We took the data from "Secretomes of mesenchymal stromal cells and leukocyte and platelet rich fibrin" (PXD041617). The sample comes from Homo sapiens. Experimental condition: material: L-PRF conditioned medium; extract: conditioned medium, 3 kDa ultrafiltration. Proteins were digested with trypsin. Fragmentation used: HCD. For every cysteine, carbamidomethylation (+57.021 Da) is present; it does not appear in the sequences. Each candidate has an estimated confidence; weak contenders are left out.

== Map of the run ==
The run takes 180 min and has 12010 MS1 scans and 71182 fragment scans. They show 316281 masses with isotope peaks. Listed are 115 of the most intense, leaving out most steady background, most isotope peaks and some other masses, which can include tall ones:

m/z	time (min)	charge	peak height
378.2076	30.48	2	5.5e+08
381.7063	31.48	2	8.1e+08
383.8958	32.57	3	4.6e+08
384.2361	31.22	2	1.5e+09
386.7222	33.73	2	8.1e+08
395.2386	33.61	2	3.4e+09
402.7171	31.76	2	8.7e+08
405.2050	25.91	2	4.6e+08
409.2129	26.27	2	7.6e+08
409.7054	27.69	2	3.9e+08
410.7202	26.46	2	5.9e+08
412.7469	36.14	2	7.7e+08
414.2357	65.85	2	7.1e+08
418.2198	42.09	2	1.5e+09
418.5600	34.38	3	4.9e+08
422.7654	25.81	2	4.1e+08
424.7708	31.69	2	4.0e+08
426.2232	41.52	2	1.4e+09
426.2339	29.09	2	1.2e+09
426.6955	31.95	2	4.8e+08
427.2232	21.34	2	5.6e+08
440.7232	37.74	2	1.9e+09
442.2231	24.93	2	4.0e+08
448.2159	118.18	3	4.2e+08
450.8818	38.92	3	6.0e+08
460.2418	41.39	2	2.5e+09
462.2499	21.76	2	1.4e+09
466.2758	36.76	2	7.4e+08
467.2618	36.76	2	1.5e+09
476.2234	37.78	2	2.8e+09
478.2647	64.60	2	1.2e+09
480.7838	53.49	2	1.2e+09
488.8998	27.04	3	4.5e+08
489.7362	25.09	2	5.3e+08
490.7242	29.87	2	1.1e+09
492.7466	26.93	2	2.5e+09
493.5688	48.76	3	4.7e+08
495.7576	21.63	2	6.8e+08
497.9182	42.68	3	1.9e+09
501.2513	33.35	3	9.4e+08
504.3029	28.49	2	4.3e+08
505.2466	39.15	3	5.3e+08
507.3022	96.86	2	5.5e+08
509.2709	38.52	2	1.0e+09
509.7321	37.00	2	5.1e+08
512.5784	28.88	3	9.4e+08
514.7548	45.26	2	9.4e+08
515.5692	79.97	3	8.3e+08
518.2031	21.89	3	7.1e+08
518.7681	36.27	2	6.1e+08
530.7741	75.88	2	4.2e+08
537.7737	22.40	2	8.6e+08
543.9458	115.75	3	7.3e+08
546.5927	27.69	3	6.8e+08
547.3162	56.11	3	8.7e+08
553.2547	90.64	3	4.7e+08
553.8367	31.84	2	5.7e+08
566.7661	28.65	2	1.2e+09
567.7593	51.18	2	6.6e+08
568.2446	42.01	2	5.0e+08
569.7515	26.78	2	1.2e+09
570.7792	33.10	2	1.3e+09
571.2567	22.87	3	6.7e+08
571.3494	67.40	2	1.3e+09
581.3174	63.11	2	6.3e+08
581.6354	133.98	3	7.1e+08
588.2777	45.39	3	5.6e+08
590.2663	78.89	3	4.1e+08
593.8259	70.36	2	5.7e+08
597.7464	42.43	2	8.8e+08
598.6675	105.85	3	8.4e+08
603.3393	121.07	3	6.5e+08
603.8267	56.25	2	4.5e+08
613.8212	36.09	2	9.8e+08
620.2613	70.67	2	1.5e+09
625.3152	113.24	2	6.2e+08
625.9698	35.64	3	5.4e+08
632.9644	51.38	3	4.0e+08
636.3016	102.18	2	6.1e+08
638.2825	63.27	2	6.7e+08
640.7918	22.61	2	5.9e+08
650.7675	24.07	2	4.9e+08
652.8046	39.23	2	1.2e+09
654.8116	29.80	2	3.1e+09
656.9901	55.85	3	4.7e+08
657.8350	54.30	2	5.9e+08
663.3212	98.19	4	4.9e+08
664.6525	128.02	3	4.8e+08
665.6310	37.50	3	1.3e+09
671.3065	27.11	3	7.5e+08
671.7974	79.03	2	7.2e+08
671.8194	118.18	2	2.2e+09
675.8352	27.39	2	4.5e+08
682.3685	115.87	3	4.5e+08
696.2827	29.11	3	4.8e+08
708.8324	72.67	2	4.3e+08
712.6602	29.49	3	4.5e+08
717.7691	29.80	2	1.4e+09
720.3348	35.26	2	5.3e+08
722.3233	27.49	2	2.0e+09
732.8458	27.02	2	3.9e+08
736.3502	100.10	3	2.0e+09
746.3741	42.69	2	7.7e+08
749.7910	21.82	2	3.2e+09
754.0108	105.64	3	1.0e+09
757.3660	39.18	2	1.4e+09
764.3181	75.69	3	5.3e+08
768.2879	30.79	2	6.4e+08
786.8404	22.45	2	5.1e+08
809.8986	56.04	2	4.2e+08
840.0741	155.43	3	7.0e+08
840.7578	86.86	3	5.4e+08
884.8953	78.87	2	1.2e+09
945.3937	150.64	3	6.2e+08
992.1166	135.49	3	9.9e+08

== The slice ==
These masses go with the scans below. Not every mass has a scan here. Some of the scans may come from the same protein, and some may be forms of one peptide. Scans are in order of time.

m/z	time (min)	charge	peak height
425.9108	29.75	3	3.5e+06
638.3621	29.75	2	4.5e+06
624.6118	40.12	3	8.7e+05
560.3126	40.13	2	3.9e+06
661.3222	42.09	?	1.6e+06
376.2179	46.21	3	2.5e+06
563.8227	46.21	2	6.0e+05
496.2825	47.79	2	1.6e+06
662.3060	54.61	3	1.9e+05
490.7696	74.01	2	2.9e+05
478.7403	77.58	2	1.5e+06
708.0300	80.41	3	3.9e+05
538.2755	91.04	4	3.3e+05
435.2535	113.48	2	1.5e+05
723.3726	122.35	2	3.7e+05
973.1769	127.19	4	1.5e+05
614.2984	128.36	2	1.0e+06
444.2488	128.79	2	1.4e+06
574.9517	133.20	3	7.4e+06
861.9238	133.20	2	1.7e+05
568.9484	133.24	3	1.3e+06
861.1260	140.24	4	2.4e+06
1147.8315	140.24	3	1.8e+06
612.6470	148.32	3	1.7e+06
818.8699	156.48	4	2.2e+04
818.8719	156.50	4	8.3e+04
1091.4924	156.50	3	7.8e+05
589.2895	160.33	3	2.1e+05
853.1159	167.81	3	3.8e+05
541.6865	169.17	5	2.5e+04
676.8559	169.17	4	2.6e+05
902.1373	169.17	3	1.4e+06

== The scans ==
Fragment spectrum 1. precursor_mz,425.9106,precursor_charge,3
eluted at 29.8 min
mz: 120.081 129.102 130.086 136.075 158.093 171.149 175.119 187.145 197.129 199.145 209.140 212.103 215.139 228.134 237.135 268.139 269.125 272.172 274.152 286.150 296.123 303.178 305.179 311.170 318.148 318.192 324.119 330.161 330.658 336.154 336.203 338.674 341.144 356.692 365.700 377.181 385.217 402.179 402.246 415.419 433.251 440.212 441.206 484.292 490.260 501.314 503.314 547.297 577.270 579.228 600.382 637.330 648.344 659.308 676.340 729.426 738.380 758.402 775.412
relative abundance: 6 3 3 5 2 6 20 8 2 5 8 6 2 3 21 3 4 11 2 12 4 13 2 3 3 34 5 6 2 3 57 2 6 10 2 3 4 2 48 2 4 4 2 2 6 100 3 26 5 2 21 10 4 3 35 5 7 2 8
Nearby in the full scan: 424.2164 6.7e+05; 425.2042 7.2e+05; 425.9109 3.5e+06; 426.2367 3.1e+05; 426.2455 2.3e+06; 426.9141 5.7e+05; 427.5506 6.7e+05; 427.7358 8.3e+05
Potential peptides:
  HVVPNEVVVQR: high
Assigned peaks:
y4	501.314
b3	336.203
y3	402.246
b6	676.340
b3-H2O	318.192
b5	547.297
y5	600.382
b2	237.135
y1	175.119
y2	303.178
y2-NH3	286.150
b7	775.412
a2	209.140
b6-NH3^2	330.161
internal VV-CO	171.149
internal PNE	341.144
internal PN	212.103
y6	729.426
internal VV	199.145
internal VPNE	440.212
b4	433.251
y3-NH3	385.217
a6	648.344
b6-NH3	659.308
internal VPN	311.170
internal VQ	228.134
b6^2	338.674
internal VP	197.129
y4-NH3	484.292
y1-NH3	158.093
b5^2	274.152

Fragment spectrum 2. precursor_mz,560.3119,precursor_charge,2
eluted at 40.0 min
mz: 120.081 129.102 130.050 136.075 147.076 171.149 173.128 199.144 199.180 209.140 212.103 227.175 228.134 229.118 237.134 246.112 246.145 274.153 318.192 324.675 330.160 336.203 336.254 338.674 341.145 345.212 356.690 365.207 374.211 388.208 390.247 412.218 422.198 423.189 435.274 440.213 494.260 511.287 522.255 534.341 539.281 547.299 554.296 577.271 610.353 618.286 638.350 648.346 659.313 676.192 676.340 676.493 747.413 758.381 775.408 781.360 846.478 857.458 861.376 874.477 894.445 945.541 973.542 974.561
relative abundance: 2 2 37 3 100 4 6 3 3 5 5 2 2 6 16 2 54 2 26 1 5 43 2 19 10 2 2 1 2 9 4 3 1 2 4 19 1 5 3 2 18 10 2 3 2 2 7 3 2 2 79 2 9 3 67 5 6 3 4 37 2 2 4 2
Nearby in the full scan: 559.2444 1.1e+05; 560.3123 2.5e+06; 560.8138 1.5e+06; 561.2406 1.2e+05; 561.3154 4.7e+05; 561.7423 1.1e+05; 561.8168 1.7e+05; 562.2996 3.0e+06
Relative to scan 1, this peptide measures about 156.10 Da lighter. Shared peaks include that scan's b2, b3, b5, b5^2, b6, b6^2 and b7. Shifted by that mass: that scan's y2 to 147.076 (y1 here), y3 to 246.145 (y2 here), y4 to 345.212 (y3 here).
Potential peptides:
  HVVPNEVVVQ: high
Assigned peaks:
y1	147.076
b6	676.340
b7	775.408
y2	246.145
b3	336.203
y1-NH3	130.050
b8	874.477
b3-H2O	318.192
internal VPNE	440.213
b6^2	338.674
internal PNEVV	539.281
b2	237.134
internal PNE	341.145
b5	547.299
a7	747.413
b7^2	388.208
internal PNEVVV	638.350
a8	846.478
y2-NH3	229.118
a2	209.140
b6-NH3^2	330.160
internal PN	212.103
internal VV-CO	171.149
b9	973.542
a6	648.346
b7-NH3	758.381
b8-NH3	857.458
internal VV	199.144
y2-H2O	228.134
b5^2	274.153
b6-NH3	659.313
y3	345.212

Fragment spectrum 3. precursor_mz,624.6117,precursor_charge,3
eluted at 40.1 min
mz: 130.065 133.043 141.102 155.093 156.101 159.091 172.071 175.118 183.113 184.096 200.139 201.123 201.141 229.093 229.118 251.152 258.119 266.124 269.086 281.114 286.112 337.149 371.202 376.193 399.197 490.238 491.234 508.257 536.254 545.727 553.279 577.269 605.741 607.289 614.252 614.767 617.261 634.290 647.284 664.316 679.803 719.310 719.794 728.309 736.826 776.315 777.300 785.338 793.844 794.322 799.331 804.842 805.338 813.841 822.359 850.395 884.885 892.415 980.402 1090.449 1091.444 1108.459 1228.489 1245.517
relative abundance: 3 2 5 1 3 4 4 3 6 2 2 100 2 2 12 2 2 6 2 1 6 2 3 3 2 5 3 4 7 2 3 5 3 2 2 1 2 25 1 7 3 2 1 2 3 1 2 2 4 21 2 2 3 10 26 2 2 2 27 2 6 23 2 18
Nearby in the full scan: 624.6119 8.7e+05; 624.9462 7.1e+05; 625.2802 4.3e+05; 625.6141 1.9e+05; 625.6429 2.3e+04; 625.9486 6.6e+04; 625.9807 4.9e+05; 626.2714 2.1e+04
Potential peptides:
  DLGNNIHQWCGSNSNR: high
Assigned peaks:
a2	201.123
y8	980.402
y14^2	822.359
y6	634.290
y9	1108.459
y7	794.322
y10	1245.517
b2	229.118
y14-NH3^2	813.841
internal GNN	286.112
internal HQ	266.124
y9-NH3	1091.444
y4	490.238
y5	577.269
internal GN	172.071
y13^2	793.844
immonium W	159.091
y1	175.118
y3	376.193
y12^2	736.826
y11^2	679.803
internal LGNN	399.197
y12-NH3^2	728.309
y7-NH3	777.300
immonium C(cam)	133.043
internal IH	251.152
y13-NH3^2	785.338
y10-NH3	1228.489
y9-H2O^2	545.727
y6-NH3	617.261
y10-H2O^2	614.252
y9-H2O	1090.449
internal NN	229.093
y7-H2O	776.315

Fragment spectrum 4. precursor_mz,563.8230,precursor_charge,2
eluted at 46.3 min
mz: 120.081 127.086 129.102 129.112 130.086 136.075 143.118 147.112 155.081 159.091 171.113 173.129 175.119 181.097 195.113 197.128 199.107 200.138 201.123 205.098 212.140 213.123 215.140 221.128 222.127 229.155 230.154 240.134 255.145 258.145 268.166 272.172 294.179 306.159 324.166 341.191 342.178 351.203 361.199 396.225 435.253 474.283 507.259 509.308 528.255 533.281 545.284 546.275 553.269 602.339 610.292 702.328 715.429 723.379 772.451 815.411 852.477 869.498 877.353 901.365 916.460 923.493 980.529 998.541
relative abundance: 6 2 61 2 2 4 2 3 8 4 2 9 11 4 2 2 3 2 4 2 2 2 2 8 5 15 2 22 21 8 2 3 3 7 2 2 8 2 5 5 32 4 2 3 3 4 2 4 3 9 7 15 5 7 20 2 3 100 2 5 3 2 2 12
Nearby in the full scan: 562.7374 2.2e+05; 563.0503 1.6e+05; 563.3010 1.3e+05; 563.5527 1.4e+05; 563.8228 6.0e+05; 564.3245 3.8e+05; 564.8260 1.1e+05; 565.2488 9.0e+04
Potential peptides:
  KEPGLQIWR: high
Assigned peaks:
y7	869.498
y7^2	435.253
b2-H2O	240.134
y6	772.451
y8	998.541
y1	175.119
y4	602.339
b2	258.145
internal PG	155.081
y5	715.429
y2	361.199
internal PGLQ	396.225
immonium W	159.091
y3	474.283
y7-NH3	852.477
internal PGLQI	509.308
a2	230.154
y8-H2O	980.529
internal PG-CO	127.086
internal PGL	268.166
internal GL-CO	143.118
internal GL	171.113
immonium R	129.112

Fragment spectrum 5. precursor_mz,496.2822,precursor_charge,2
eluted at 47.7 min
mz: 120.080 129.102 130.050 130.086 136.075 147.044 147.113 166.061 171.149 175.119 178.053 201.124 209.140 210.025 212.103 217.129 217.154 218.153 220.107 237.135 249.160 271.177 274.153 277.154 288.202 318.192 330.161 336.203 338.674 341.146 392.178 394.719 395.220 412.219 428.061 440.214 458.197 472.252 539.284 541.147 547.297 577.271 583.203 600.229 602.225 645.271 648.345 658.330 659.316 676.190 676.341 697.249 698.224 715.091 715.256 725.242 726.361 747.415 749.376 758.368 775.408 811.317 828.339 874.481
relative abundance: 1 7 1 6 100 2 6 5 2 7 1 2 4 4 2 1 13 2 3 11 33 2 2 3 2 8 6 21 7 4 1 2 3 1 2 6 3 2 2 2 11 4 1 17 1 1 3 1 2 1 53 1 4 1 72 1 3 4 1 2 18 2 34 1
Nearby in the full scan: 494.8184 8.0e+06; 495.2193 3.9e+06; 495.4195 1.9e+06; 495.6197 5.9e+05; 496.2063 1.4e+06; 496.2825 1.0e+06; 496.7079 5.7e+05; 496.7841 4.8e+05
Against scan 2, this peptide measures about 128.06 Da lighter. Shared peaks include that scan's b2, b3, b5, b5^2, b6, b6^2, b7 and b8. Moved by the same mass: scan 2's y3 to 217.154 (y2 here).
Potential peptides:
  HVVPNEVVV: high
Assigned peaks:
b6	676.341
b3	336.203
b7	775.408
y2	217.154
b5	547.297
b2	237.135
b3-H2O	318.192
b6^2	338.674
b6-NH3^2	330.161
internal VPNE	440.214
a2	209.140
a7	747.415
internal PNE	341.146
a6	648.345
internal PNEVV	539.284
b5^2	274.153
b6-NH3	659.316
b6-H2O	658.330
b8	874.481
b4^2	217.129

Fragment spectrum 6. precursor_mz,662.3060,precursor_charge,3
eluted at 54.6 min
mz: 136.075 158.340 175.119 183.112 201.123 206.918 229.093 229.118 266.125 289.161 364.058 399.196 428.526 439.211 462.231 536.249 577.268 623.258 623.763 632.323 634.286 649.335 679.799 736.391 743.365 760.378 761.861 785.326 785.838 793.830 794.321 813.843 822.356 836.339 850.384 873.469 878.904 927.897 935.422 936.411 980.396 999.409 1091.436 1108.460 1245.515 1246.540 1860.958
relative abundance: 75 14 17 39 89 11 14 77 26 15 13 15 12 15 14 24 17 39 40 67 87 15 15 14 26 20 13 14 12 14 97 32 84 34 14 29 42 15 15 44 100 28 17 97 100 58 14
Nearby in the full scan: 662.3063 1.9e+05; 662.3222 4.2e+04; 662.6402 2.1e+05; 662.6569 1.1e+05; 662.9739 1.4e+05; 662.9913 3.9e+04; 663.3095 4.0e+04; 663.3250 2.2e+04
Relative to scan 3, the neutral mass is about 113.08 Da heavier. Shared peaks include that scan's y5, y6, y7, y8, y9, y10, y11^2 and y14^2.
Potential peptides:
  LDLGNNIHQWCGSNSNR: high
Assigned peaks:
y8	980.396
y10	1245.515
y9	1108.460
y7	794.321
a2	201.123
y6	634.286
y14^2	822.356
b2	229.118
y16^2	936.411
y15^2	878.904
y10^2 iso1	623.763
y10^2	623.258
y14-NH3^2	813.843
internal HQ	266.125
y9-NH3	1091.436
y5	577.268
y1	175.119
y16-NH3^2	927.897
internal LGNN	399.196
y2	289.161
y11^2	679.799
internal NN	229.093
y13-NH3^2	785.326

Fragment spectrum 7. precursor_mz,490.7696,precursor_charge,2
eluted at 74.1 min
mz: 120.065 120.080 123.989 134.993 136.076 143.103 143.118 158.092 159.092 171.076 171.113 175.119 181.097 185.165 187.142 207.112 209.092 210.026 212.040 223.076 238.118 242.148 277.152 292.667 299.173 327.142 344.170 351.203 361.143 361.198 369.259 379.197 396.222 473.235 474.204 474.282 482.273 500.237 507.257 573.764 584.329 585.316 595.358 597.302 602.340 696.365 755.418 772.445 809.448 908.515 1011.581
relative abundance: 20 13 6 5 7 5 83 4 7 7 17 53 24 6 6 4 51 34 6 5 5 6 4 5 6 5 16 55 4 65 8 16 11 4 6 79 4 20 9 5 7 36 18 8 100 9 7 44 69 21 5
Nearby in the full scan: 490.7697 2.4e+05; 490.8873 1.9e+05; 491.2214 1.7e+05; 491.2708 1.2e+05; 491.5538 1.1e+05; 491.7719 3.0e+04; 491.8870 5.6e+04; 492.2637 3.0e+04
Against scan 4, this peptide measures about 146.11 Da lighter. Shared peaks include scan 4's y1, y2, y3, y4 and y6.
Potential peptides:
  (pyro)-EPGLQIWR: medium
Assigned peaks:
y4	602.340
internal GL-CO	143.118
y3	474.282
y2	361.198
a4	351.203
y1	175.119
b2	209.092
y6	772.445
y4-NH3	585.316
a2	181.097
internal GL	171.113
y2-NH3	344.170
b4	379.197
internal PGLQ	396.222
b5	507.257
immonium W	159.092
y6-NH3	755.418
y4-H2O	584.329
internal GLQ	299.173
internal LQ	242.148
a3	238.118
y1-NH3	158.092

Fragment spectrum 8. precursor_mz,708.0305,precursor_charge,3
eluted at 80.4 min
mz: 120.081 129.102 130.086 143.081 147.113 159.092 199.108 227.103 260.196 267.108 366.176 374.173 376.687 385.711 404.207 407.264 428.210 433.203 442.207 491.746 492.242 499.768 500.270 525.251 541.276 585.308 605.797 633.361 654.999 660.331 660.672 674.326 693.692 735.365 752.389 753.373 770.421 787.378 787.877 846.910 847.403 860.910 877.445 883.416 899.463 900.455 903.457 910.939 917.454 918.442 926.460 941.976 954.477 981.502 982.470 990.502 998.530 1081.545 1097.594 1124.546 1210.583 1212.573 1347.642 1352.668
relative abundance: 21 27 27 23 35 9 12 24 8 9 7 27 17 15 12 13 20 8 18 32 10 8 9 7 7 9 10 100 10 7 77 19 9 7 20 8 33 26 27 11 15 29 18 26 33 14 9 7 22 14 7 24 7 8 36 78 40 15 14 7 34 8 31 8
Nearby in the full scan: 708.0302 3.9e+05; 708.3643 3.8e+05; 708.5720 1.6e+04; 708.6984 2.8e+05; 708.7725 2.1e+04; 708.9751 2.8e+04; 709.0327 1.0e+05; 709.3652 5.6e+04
Potential peptides:
  (carb)-VPEARPNSMVVEHPEFLK: fairly high
Assigned peaks:
y5	633.361
y17^2	990.502
y17^3	660.672
y8	998.530
y1	147.113
y7	899.463
y6	770.421
y1-H2O	129.102
y1-NH3	130.086
internal PEF	374.173
internal PE	227.103
y16^2	941.976
b1	143.081
immonium F	120.081
y15^2	877.445
y6^2	385.711
y9	1097.594
y3	407.264
b7^2	404.207
internal PE-CO	199.108
y15^3	585.308
y8^2 iso1	500.270
internal EH	267.108
b12	1352.668
y8-NH3	981.502
y8^2	499.768
y2	260.196
internal VEH	366.176
b10	1124.546

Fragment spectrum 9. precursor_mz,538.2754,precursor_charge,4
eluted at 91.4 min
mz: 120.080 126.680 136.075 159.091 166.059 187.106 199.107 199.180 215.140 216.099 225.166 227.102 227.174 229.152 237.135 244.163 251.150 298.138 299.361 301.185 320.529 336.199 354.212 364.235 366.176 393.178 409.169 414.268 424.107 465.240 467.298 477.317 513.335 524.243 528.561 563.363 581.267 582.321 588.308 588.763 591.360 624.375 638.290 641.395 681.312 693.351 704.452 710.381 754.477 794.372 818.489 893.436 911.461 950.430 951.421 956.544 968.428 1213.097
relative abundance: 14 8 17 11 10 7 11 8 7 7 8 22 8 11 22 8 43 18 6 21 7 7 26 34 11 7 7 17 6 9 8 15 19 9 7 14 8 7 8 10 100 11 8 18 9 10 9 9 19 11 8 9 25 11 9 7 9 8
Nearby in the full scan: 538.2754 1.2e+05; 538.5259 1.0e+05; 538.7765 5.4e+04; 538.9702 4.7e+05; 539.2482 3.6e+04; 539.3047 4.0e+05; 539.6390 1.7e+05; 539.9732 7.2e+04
Potential peptides:
  VHVSEEGTEPEAMLQVLGPK: high
Assigned peaks:
b2	237.135
y3	301.185
y7	754.477
y5	513.335
y6	641.395
internal PEA	298.138
y4	414.268
y6-NH3	624.375
b9-H2O	950.430
b11-H2O^2	588.763
b6	681.312
b9	968.428
b10-H2O^2	524.243
y2	244.163
b3	336.199
y9	956.544

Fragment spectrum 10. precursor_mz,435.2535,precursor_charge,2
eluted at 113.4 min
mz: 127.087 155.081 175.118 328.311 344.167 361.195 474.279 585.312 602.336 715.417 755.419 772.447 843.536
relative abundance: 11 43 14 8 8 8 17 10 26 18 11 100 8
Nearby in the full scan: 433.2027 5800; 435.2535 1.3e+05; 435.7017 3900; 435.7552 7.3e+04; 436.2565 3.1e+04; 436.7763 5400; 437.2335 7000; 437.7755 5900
Relative to scan 4, this peptide measures about 257.14 Da lighter. Shared peaks include that scan's y1, y2, y3, y4, y5 and y6.
Potential peptides:
  PGLQIWR: high
Assigned peaks:
y6	772.447
b2	155.081
y4	602.336
y5	715.417
y3	474.279
y1	175.118
y6-NH3	755.419
a2	127.087
y4-NH3	585.312
y2-NH3	344.167
y2	361.195

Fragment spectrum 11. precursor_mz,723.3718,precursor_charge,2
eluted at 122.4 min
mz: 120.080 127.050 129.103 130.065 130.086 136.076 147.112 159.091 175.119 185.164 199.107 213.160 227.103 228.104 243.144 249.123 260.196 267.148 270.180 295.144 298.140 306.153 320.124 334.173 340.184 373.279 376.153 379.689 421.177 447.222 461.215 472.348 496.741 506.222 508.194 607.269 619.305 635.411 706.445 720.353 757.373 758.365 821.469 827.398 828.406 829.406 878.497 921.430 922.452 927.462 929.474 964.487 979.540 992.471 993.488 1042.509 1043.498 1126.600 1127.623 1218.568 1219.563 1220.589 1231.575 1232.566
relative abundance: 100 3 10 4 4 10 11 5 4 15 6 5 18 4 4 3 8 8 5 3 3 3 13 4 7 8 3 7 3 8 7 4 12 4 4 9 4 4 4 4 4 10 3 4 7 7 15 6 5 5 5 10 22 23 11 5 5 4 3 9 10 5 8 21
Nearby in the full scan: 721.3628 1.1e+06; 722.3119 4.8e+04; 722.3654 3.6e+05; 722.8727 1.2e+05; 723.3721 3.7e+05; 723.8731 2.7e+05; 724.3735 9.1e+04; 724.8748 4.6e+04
Potential peptides:
  GDFFTGDAYVILK: high
Assigned peaks:
immonium F	120.080
y9	979.540
y8	878.497
b3	320.124
y1	147.112
immonium Y	136.076
y1-H2O	129.103
y2	260.196
y3	373.279
y10	1126.600
y6	706.445
y5	635.411
internal AYV	334.173
y4	472.348
y1-NH3	130.086
y7	821.469

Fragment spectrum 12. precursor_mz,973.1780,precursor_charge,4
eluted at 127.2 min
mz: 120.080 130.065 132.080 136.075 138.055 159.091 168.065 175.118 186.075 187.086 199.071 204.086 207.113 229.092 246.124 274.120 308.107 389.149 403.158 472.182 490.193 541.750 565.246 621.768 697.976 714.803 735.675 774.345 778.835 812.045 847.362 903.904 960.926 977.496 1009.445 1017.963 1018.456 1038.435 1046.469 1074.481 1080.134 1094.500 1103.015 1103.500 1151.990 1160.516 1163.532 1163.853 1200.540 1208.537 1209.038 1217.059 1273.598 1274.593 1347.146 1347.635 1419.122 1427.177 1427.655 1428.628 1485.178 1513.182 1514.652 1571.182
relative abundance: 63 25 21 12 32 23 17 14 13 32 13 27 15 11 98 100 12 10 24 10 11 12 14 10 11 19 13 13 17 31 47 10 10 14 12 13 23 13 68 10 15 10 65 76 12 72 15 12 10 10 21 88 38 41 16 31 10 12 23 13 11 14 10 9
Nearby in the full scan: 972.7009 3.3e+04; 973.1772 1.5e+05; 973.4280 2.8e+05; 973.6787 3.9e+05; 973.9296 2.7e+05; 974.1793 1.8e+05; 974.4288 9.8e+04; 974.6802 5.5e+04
Potential peptides:
  SWESFNNGDCFILDLGNNIHQWCGSNSNRYER: high
Assigned peaks:
b2	274.120
a2	246.124
y20^2	1217.059
y19^2	1160.516
y17^2	1046.469
y18^2	1103.015
immonium F	120.080
y13^2	847.362
y21^2	1273.598
b3	403.158
y16^2 iso1	1018.456
immonium W	159.091
y20-NH3^2 iso1	1209.038
y11^2	714.803
y12^2	778.835
y22^2	1347.146
y13^3	565.246
y25^2	1513.182
y1	175.118
y11	1428.628
y16^2	1017.963
y18^3	735.675
internal CF	308.107
y23^2	1427.177
y9^2	541.750
immonium Y	136.075
y16-NH3^2	1009.445
y19-NH3^2	1151.990
internal NN	229.092
b4	490.193
y17^3	697.976
y15^2	960.926
y18-NH3^2	1094.500
y10^2	621.768
b4-H2O	472.182
y20-NH3^2	1208.537
y14^2	903.904

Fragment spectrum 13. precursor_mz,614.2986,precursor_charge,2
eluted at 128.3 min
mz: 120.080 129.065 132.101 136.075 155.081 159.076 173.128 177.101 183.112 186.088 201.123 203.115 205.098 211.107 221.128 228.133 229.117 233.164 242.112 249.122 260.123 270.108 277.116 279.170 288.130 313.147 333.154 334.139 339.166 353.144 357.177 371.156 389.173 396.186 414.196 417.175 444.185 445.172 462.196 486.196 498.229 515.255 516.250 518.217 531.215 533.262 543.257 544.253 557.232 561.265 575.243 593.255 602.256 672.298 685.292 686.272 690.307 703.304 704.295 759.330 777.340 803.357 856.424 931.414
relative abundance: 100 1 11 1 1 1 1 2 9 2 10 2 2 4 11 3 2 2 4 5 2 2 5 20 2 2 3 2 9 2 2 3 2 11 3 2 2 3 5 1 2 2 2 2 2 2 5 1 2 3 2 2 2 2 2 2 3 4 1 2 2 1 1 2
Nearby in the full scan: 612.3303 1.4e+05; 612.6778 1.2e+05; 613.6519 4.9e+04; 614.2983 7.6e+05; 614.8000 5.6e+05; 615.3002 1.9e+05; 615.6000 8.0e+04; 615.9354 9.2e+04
Potential peptides:
  EVQGFESATFL: high
Assigned peaks:
immonium F	120.080
y2	279.170
y1	132.101
internal TF-CO	221.128
b4-H2O	396.186
a2	201.123
b3-H2O	339.166
internal TF	249.122
b5-H2O	543.257
internal FE	277.116
internal QGFE	462.196
b2-H2O	211.107
internal SAT-H2O	242.112
b5	561.265
b6	690.307
internal QGF	333.154
b4	414.196
internal VQ	228.133
b3	357.177
b7	777.340
b9-H2O	931.414
internal GF-CO	177.101
internal GFE	334.139
internal QG	186.088
b2	229.117
internal SAT	260.123
internal GF	205.098
b6-H2O	672.298
b7-H2O	759.330
internal SA	159.076

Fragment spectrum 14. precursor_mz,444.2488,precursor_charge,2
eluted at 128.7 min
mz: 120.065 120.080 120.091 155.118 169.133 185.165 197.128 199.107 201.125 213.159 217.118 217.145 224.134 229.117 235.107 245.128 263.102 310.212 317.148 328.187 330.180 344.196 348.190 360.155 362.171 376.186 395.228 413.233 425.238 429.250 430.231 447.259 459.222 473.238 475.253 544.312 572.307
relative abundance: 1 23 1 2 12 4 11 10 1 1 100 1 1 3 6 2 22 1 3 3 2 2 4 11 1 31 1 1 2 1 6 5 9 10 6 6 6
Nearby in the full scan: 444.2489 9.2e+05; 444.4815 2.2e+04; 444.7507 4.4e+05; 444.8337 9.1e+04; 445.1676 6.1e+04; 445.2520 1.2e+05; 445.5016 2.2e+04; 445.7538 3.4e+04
Potential peptides:
  FDLVPVPT: high
Assigned peaks:
y2	217.118
b3	376.186
immonium F	120.080
b2	263.102
internal VP-CO	169.133
internal VP	197.128
y2-H2O	199.107
a5	544.312
a2	235.107
b5	572.307
b4	475.253
a4	447.259
a3	348.190
internal LV-CO	185.165
internal DL	229.117
internal DLV	328.187
internal DLVP	425.238
internal DL-CO	201.125
y1	120.065
internal LVP	310.212
y4-H2O	395.228
internal LV	213.159

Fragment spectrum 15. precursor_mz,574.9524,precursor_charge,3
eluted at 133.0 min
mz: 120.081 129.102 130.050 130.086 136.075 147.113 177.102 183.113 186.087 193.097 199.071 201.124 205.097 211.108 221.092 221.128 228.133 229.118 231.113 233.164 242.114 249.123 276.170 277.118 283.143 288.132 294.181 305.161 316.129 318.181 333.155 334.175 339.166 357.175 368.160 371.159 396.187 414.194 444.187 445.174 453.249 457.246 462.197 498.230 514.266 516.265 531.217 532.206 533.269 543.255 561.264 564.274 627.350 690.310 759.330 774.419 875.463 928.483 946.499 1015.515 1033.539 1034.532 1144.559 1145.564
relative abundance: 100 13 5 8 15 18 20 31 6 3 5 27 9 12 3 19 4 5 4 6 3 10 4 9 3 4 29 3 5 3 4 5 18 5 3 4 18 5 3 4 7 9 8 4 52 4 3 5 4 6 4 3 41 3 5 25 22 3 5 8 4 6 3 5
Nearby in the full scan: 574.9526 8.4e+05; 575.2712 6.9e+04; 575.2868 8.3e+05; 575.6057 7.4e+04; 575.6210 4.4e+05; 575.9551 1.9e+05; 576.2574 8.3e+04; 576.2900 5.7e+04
Against scan 13, this peptide measures about 495.25 Da heavier. Shared peaks include that scan's b2, b3, b4, b5 and b6. Moved by the same mass: that scan's y1 to 627.350 (y5 here), y2 to 774.419 (y6 here).
Potential peptides:
  EVQGFESATFLGYFK: high
Assigned peaks:
immonium F	120.081
y4	514.266
y5	627.350
y2	294.181
a2	201.124
y6	774.419
y7	875.463
internal GF-CO	177.102
b3-H2O	339.166
y1	147.113
b4-H2O	396.187
immonium Y	136.075
y1-H2O	129.102
b2-H2O	211.108
y4-NH3^2	249.123
y3	457.246
internal GF	205.097
internal FE	277.118
y1-NH3	130.086
internal QGFE	462.197
y9-H2O	1015.515
b5-H2O	543.255
internal QG	186.087
internal LGY	334.175
y8	946.499
b4	414.194
b2	229.118
b3	357.175
y10-NH3	1145.564
b7-H2O	759.330
y9	1033.539
b5	561.264
internal QGF	333.155
a5	533.269
y2-H2O	276.170
internal VQ	228.133
b6	690.310
y10-H2O	1144.559
internal GY	221.092
internal GYF	368.160
internal FLG	318.181
y8-H2O	928.483
internal GY-CO	193.097

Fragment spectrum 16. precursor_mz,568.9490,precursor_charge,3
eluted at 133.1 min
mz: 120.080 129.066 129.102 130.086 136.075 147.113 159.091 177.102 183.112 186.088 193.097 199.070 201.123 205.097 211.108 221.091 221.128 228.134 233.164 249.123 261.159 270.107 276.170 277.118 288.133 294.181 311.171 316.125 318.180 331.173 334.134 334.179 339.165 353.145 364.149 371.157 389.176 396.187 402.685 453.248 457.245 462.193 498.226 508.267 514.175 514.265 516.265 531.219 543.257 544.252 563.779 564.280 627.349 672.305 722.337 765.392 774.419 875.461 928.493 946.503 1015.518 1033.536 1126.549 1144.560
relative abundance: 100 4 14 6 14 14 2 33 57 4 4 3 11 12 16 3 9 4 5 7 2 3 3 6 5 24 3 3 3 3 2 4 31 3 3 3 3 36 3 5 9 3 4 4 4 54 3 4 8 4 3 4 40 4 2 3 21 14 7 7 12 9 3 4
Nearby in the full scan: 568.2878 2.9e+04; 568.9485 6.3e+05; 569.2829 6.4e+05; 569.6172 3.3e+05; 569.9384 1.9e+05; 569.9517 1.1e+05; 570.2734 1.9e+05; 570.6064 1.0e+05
Against scan 15, this peptide measures about 18.01 Da lighter. Recurring here: that scan's y2, y3, y4, y5, y6, y7, y8 and y9. Shifted by that mass: scan 15's b2 to 211.108, b3 to 339.165, b4 to 396.187, b5 to 543.257, b6 to 672.305.
Potential peptides:
  (pyro)-EVQGFESATFLGYFK: medium
Assigned peaks:
immonium F	120.080
a2	183.112
y4	514.265
y5	627.349
b4	396.187
internal GF-CO	177.102
b3	339.165
y2	294.181
y6	774.419
b2	211.108
y7	875.461
immonium Y	136.075
y1-H2O	129.102
y1	147.113
internal GF	205.097
y9-H2O	1015.518
y3	457.245
y9	1033.536
b5	543.257
y8-H2O	928.493
y4-NH3^2	249.123
y8	946.503
y1-NH3	130.086
internal FE	277.118
internal FL-CO	233.164
internal VQ	228.134
b2-H2O	193.097
b6	672.305
y9-H2O^2	508.267
y10-H2O	1144.560
internal LGY	334.179
internal QG	186.088
y2-H2O	276.170
internal FES	364.149
a3	311.171
internal GY	221.091
internal FLG	318.180
internal FL	261.159

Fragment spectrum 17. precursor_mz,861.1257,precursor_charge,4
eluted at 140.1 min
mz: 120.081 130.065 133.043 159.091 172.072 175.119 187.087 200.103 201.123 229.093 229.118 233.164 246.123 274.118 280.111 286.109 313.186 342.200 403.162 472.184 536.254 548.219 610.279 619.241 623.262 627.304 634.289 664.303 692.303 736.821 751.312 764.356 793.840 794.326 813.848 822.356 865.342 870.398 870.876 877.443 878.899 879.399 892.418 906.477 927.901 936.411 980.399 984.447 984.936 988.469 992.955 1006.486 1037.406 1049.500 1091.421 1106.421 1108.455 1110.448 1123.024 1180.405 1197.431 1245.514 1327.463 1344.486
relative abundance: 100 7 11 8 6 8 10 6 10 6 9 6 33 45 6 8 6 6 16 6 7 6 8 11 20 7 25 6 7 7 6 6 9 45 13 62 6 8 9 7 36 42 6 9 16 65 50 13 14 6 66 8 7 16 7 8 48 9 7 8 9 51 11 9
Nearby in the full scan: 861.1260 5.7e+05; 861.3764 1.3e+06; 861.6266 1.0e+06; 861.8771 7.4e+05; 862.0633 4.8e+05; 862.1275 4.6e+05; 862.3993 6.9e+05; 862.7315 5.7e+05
Relative to scan 12, the neutral mass is about 448.21 Da lighter. Recurring here: scan 12's b2, b3 and y1. Moved by the same mass, divided by the ion's charge: that scan's y11 to 980.399 (y8 here), y13^2 to 623.262 (y10^2 here), y15^2 to 736.821 (y12^2 here), y16^2 to 793.840 (y13^2 here), y17^2 to 822.356 (y14^2 here).
Potential peptides:
  SWESFNNGDCFILDLGNNIHQWCGSNSNR: high
Assigned peaks:
immonium F	120.081
y17^2	992.955
y16^2	936.411
y14^2	822.356
y10	1245.514
y8	980.399
y9	1108.455
b2	274.118
y7	794.326
y15^2 iso1	879.399
y15^2	878.899
a2	246.123
y6	634.289
y10^2	623.262
y18^2	1049.500
y16-NH3^2	927.901
b3	403.162
y14-NH3^2	813.848
y17-NH3^2	984.447
immonium C(cam)	133.043
b11-NH3	1327.463
b5-H2O	619.241
internal LD-CO	201.123
b10	1197.431
y13^2	793.840
internal LD	229.118
b11	1344.486
y15-NH3^2	870.398
y1	175.119
immonium W	159.091
b10-NH3	1180.405
b9	1037.406
y9-NH3	1091.421
y19^2	1123.024
y12^2	736.821
internal NN	229.093
b7	865.342
b4-H2O	472.184
internal ILD	342.200
b6	751.312
internal NG	172.072

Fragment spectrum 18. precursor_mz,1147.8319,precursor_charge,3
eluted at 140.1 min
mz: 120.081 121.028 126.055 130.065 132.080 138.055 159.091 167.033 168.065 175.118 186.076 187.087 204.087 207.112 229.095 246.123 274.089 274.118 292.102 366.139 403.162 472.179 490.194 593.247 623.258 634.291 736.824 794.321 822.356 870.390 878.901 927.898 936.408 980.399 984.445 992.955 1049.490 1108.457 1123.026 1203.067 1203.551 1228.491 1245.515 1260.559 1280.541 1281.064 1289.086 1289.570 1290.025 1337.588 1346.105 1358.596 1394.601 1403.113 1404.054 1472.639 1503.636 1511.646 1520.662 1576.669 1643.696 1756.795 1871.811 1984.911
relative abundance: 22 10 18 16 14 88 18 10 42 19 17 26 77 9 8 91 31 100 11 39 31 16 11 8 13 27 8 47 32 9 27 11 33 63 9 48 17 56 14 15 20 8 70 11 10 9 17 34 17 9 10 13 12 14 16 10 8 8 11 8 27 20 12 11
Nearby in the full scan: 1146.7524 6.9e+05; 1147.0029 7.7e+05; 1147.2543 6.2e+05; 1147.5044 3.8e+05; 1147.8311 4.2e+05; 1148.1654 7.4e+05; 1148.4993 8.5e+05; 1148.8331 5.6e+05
Same neutral mass as scan 17, at another charge and at about the same time. Shared peaks include that scan's y10^2, y12^2, y14^2, y15^2, y16^2, y17^2, y18^2 and y19^2.
Potential peptides:
  SWESFNNGDCFILDLGNNIHQWCGSNSNR: high
Assigned peaks:
b2	274.118
a2	246.123
y10	1245.515
y8	980.399
y9	1108.457
y17^2	992.955
y7	794.321
y16^2	936.408
y14^2	822.356
b3	403.162
y15^2	878.901
y6	634.291
y14	1643.696
immonium F	120.081
y15	1756.795
y1	175.118
immonium W	159.091
y22^2	1289.086
y18^2	1049.490
b4-H2O	472.179
y24^2	1403.113
y19^2	1123.026
y11	1358.596
y10^2	623.258
y16	1871.811
y24-NH3^2	1394.601
b4	490.194
y16-NH3^2	927.898
y17	1984.911
y21^2	1260.559
y12	1472.639
y22-NH3^2	1280.541
y23^2	1346.105
y15-NH3^2	870.390
y23-NH3^2	1337.588
y17-NH3^2	984.445
y26-NH3^2	1511.646
y12^2	736.824
y10-NH3	1228.491
internal NN	229.095

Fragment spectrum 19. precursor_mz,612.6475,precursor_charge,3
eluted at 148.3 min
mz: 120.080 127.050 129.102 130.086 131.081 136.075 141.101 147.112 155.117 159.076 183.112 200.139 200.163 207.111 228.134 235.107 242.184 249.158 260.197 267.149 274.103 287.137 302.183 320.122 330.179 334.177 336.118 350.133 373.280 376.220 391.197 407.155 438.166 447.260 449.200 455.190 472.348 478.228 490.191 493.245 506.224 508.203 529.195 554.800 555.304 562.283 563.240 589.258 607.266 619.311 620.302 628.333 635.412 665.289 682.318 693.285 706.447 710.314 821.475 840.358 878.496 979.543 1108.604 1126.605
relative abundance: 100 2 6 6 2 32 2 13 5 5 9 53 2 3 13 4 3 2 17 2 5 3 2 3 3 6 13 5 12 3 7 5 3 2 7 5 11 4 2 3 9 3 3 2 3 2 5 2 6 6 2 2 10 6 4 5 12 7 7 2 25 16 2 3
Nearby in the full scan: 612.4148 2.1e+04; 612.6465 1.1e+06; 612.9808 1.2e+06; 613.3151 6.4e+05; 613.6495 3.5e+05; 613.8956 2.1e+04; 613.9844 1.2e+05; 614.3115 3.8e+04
Compared with scan 11, the neutral mass is about 390.19 Da heavier. Recurring here: that scan's y3, y4, y5, y6, y7, y8, y9 and y10. Shifted by that mass: scan 11's b3 to 710.314 (b6 here).
Potential peptides:
  NLYGDFFTGDAYVILK: high
Assigned peaks:
immonium F	120.080
a2	200.139
immonium Y	136.075
y8	878.496
y2	260.197
y9	979.543
y1	147.112
internal YGD	336.118
b2	228.134
y3	373.280
y6	706.447
y4	472.348
y5	635.412
b6	710.314
internal LYGD	449.200
y7	821.475
b3	391.197
internal LYG	334.177
y1-H2O	129.102
y1-NH3	130.086
internal TG	159.076
b5	563.240
internal DAY	350.133
b6-NH3	693.285
internal TGD	274.103
internal GDAY	407.155
a6	682.318
internal AY	235.107
internal YVI	376.220
internal GDF	320.122
internal AY-CO	207.111
y10-H2O^2 iso1	555.304
y10	1126.605
y2-H2O	242.184
b7-NH3	840.358
y10-H2O	1108.604
y10-H2O^2	554.800
internal AYVI	447.260
y11-H2O^2	628.333
internal TG-CO	131.081

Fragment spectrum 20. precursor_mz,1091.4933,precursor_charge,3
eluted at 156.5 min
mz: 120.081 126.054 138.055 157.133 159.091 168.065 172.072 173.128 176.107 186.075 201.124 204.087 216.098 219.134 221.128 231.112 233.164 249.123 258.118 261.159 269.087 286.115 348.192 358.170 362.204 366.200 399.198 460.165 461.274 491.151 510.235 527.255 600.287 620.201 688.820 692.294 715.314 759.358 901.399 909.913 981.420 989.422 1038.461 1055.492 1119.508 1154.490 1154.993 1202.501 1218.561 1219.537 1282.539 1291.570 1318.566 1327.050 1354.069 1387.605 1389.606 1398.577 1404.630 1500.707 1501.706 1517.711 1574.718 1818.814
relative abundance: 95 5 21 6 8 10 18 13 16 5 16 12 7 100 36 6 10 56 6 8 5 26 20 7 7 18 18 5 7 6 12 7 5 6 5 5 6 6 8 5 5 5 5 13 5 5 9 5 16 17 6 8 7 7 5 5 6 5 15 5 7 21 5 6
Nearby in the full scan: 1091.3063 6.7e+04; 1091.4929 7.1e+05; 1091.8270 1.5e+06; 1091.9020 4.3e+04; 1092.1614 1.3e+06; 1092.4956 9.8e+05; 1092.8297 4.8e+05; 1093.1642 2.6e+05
Potential peptides:
  NGNLQYDLHYWLGNECSQDESGAAAIFTV: fairly high
Assigned peaks:
y2	219.134
immonium F	120.081
internal FT	249.123
internal FT-CO	221.128
b3	286.115
b12	1517.711
y3-H2O	348.192
b4	399.198
b2	172.072
y3	366.200
y2-H2O	201.124
b10	1218.561
b11	1404.630
b9	1055.492
b5-NH3	510.235
internal IF-CO	233.164
b19^2 iso1	1154.993
internal IF	261.159
b8-NH3	901.399
immonium W	159.091
b5	527.255
y4-H2O	461.274
internal IFT	362.204
b12-NH3 iso1	1501.706
internal SQ	216.098
b12^2	759.358
a3	258.118
internal NECS	491.151
internal FT-H2O	231.112
b22-NH3^2	1282.539
b11-NH3	1387.605
b12-NH3	1500.707
b19^2	1154.490
b9-NH3	1038.461
internal SQDE	460.165
b13	1574.718
b3-NH3	269.087
internal LHYW	600.287
b16^2	989.422

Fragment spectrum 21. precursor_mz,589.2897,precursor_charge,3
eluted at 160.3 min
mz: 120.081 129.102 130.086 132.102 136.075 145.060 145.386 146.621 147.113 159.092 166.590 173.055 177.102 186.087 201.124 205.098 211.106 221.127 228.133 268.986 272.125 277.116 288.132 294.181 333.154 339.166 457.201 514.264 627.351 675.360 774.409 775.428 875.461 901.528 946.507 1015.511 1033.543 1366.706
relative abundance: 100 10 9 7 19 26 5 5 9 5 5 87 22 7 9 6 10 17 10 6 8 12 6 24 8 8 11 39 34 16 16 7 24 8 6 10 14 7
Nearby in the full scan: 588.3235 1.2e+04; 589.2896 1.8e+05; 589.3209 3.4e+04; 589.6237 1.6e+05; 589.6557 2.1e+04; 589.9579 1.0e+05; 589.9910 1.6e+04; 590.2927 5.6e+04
Compared with scan 15, this peptide measures about 43.01 Da heavier. The peaks in common include that scan's y1, y2, y4, y5, y6, y7, y8 and y9. Moved by the same mass: scan 15's b2 to 272.125, b4 to 457.201.
Potential peptides:
  (carb)-EVQGFESATFLGYFK: fairly high
Assigned peaks:
immonium F	120.081
b1	173.055
y4	514.264
y5	627.351
a1	145.060
y7	875.461
y2	294.181
internal GF-CO	177.102
immonium Y	136.075
y6	774.409
y9	1033.543
internal FE	277.116
b4	457.201
y1-H2O	129.102
y9-H2O	1015.511
internal VQ	228.133
y1	147.113
y1-NH3	130.086
b2	272.125
internal QGF	333.154
internal QG	186.087
y8	946.507
internal GF	205.098

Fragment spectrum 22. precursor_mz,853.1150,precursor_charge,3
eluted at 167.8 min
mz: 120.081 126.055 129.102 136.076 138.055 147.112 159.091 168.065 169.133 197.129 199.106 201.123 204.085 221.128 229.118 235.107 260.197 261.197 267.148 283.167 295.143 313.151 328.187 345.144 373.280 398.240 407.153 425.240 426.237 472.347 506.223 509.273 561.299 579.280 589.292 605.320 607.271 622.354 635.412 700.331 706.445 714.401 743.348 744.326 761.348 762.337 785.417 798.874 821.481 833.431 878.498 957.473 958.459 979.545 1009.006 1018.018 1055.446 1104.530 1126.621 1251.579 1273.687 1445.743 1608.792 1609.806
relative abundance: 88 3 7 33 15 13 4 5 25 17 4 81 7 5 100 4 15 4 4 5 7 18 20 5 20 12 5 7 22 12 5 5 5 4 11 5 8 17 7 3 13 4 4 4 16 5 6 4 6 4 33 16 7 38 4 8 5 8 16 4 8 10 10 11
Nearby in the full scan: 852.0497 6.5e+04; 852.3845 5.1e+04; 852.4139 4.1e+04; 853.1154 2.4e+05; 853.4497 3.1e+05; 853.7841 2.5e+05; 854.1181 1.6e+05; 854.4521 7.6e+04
Relative to scan 19, this peptide measures about 721.40 Da heavier. Recurring here: scan 19's y3, y4, y5, y6, y7, y8, y9 and y10.
Potential peptides:
  DLVPVPTNLYGDFFTGDAYVILK: high
Assigned peaks:
b2	229.118
immonium F	120.081
a2	201.123
y9	979.545
y8	878.498
immonium Y	136.076
internal VP-CO	169.133
internal PTNL	426.237
b3	328.187
y3	373.280
internal PTN	313.151
internal PVPTNL	622.354
internal VP	197.129
y10	1126.621
y2	260.197
y6	706.445
y1	147.112
y4	472.347
y14 iso1	1609.806
y13	1445.743
y14	1608.792
y11	1273.687
internal FF	295.143
y5	635.412
b4	425.240
y1-H2O	129.102
y7	821.481
internal PVPTN	509.273
internal GDAY	407.153
internal AY	235.107
internal FF-CO	267.148
internal PT	199.106
y18-NH3^2	1009.006

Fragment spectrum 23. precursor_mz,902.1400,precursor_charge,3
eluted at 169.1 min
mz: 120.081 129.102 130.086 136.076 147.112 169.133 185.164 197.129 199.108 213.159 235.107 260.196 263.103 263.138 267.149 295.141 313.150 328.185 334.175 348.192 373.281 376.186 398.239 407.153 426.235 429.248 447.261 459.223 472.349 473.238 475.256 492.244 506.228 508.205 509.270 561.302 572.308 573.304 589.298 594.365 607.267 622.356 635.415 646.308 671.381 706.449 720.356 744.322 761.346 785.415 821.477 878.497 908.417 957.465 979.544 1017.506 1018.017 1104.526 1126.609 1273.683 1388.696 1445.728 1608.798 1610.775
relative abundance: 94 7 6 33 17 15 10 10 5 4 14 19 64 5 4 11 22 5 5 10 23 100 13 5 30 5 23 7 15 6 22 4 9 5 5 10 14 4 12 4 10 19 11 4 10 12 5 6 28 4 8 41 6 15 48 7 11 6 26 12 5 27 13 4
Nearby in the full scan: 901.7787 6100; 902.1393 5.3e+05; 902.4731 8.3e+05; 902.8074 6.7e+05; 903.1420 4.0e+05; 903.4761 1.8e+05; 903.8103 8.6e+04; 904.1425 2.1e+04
Relative to scan 22, this peptide measures about 147.07 Da heavier. The peaks in common include scan 22's y6, y7, y8, y9, y10, y11, y13 and y14. Shifted by that mass: scan 22's b2 to 376.186 (b3 here), b3 to 475.256 (b4 here), b4 to 572.308 (b5 here).
Potential peptides:
  FDLVPVPTNLYGDFFTGDAYVILK: high
Assigned peaks:
b3	376.186
immonium F	120.081
b2	263.103
y9	979.544
y8	878.497
immonium Y	136.076
internal PTNL	426.235
y13	1445.728
y10	1126.609
a4	447.261
y3	373.281
b4	475.256
internal PTN	313.150
y2	260.196
internal PVPTNL	622.356
y1	147.112
y4	472.349
internal VP-CO	169.133
a2	235.107
b5	572.308
y14	1608.798
y6	706.449
internal PTNLY	589.298
y11	1273.683
internal PTN-H2O	295.141
y5	635.415
a3	348.192
internal LV-CO	185.164
b6	671.381
internal VP	197.129
y7	821.477
y18^2	1017.506
y1-H2O	129.102
y1-NH3	130.086
internal DLV	328.185
internal GDAY	407.153
internal PVPTN	509.270
internal LYG	334.175
y12	1388.696
internal PT	199.108
internal YV	263.138
internal TNLY	492.244
internal LV	213.159

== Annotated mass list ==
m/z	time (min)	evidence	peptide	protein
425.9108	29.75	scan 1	HVVPNEVVVQR	GSN
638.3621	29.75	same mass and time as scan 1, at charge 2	HVVPNEVVVQR	GSN
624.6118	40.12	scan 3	DLGNNIHQWCGSNSNR	GSN
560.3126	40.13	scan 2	HVVPNEVVVQ	GSN
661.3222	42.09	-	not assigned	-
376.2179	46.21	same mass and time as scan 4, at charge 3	KEPGLQIWR	GSN
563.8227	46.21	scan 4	KEPGLQIWR	GSN
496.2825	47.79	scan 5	HVVPNEVVV	GSN
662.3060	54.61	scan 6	LDLGNNIHQWCGSNSNR	GSN
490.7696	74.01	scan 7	(pyro)-EPGLQIWR (uncertain)	GSN, if the peptide is right
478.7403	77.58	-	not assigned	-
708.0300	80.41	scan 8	(carb)-VPEARPNSMVVEHPEFLK	GSN
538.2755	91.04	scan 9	VHVSEEGTEPEAMLQVLGPK	GSN
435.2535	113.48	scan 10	PGLQIWR	GSN (or a close relative)
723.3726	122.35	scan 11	GDFFTGDAYVILK	GSN
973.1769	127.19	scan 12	SWESFNNGDCFILDLGNNIHQWCGSNSNRYER	GSN
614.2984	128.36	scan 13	EVQGFESATFL	GSN
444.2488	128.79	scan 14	FDLVPVPT	GSN
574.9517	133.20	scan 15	EVQGFESATFLGYFK	GSN
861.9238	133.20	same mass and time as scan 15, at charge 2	EVQGFESATFLGYFK	GSN
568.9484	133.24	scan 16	(pyro)-EVQGFESATFLGYFK (uncertain)	GSN, if the peptide is right
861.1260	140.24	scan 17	SWESFNNGDCFILDLGNNIHQWCGSNSNR	GSN
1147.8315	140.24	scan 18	SWESFNNGDCFILDLGNNIHQWCGSNSNR	GSN
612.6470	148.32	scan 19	NLYGDFFTGDAYVILK	GSN
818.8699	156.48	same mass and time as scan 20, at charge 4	NGNLQYDLHYWLGNECSQDESGAAAIFTV	GSN
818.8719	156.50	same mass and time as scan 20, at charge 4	NGNLQYDLHYWLGNECSQDESGAAAIFTV	GSN
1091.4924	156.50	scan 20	NGNLQYDLHYWLGNECSQDESGAAAIFTV	GSN
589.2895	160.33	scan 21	(carb)-EVQGFESATFLGYFK	GSN
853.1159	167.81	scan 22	DLVPVPTNLYGDFFTGDAYVILK	GSN
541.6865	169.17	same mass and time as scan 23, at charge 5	FDLVPVPTNLYGDFFTGDAYVILK	GSN
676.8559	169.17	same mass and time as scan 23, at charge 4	FDLVPVPTNLYGDFFTGDAYVILK	GSN
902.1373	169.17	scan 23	FDLVPVPTNLYGDFFTGDAYVILK	GSN

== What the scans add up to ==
- Scans 1, 2, 3, 4, 5, 6, 8, 9, 10, 11, 12, 13, 14, 15, 17, 18, 19, 20, 21, 22 and 23: 19 peptides of Gelsolin (GSN, P06396). These scans cover residues 44-61, 64-72, 76-99, 105-133, 148-162, 178-188, 206-237 and 258-277 of its 782 residues. 1 of the peptides could also come from a close relative. Scans 7 and 16 may belong here too.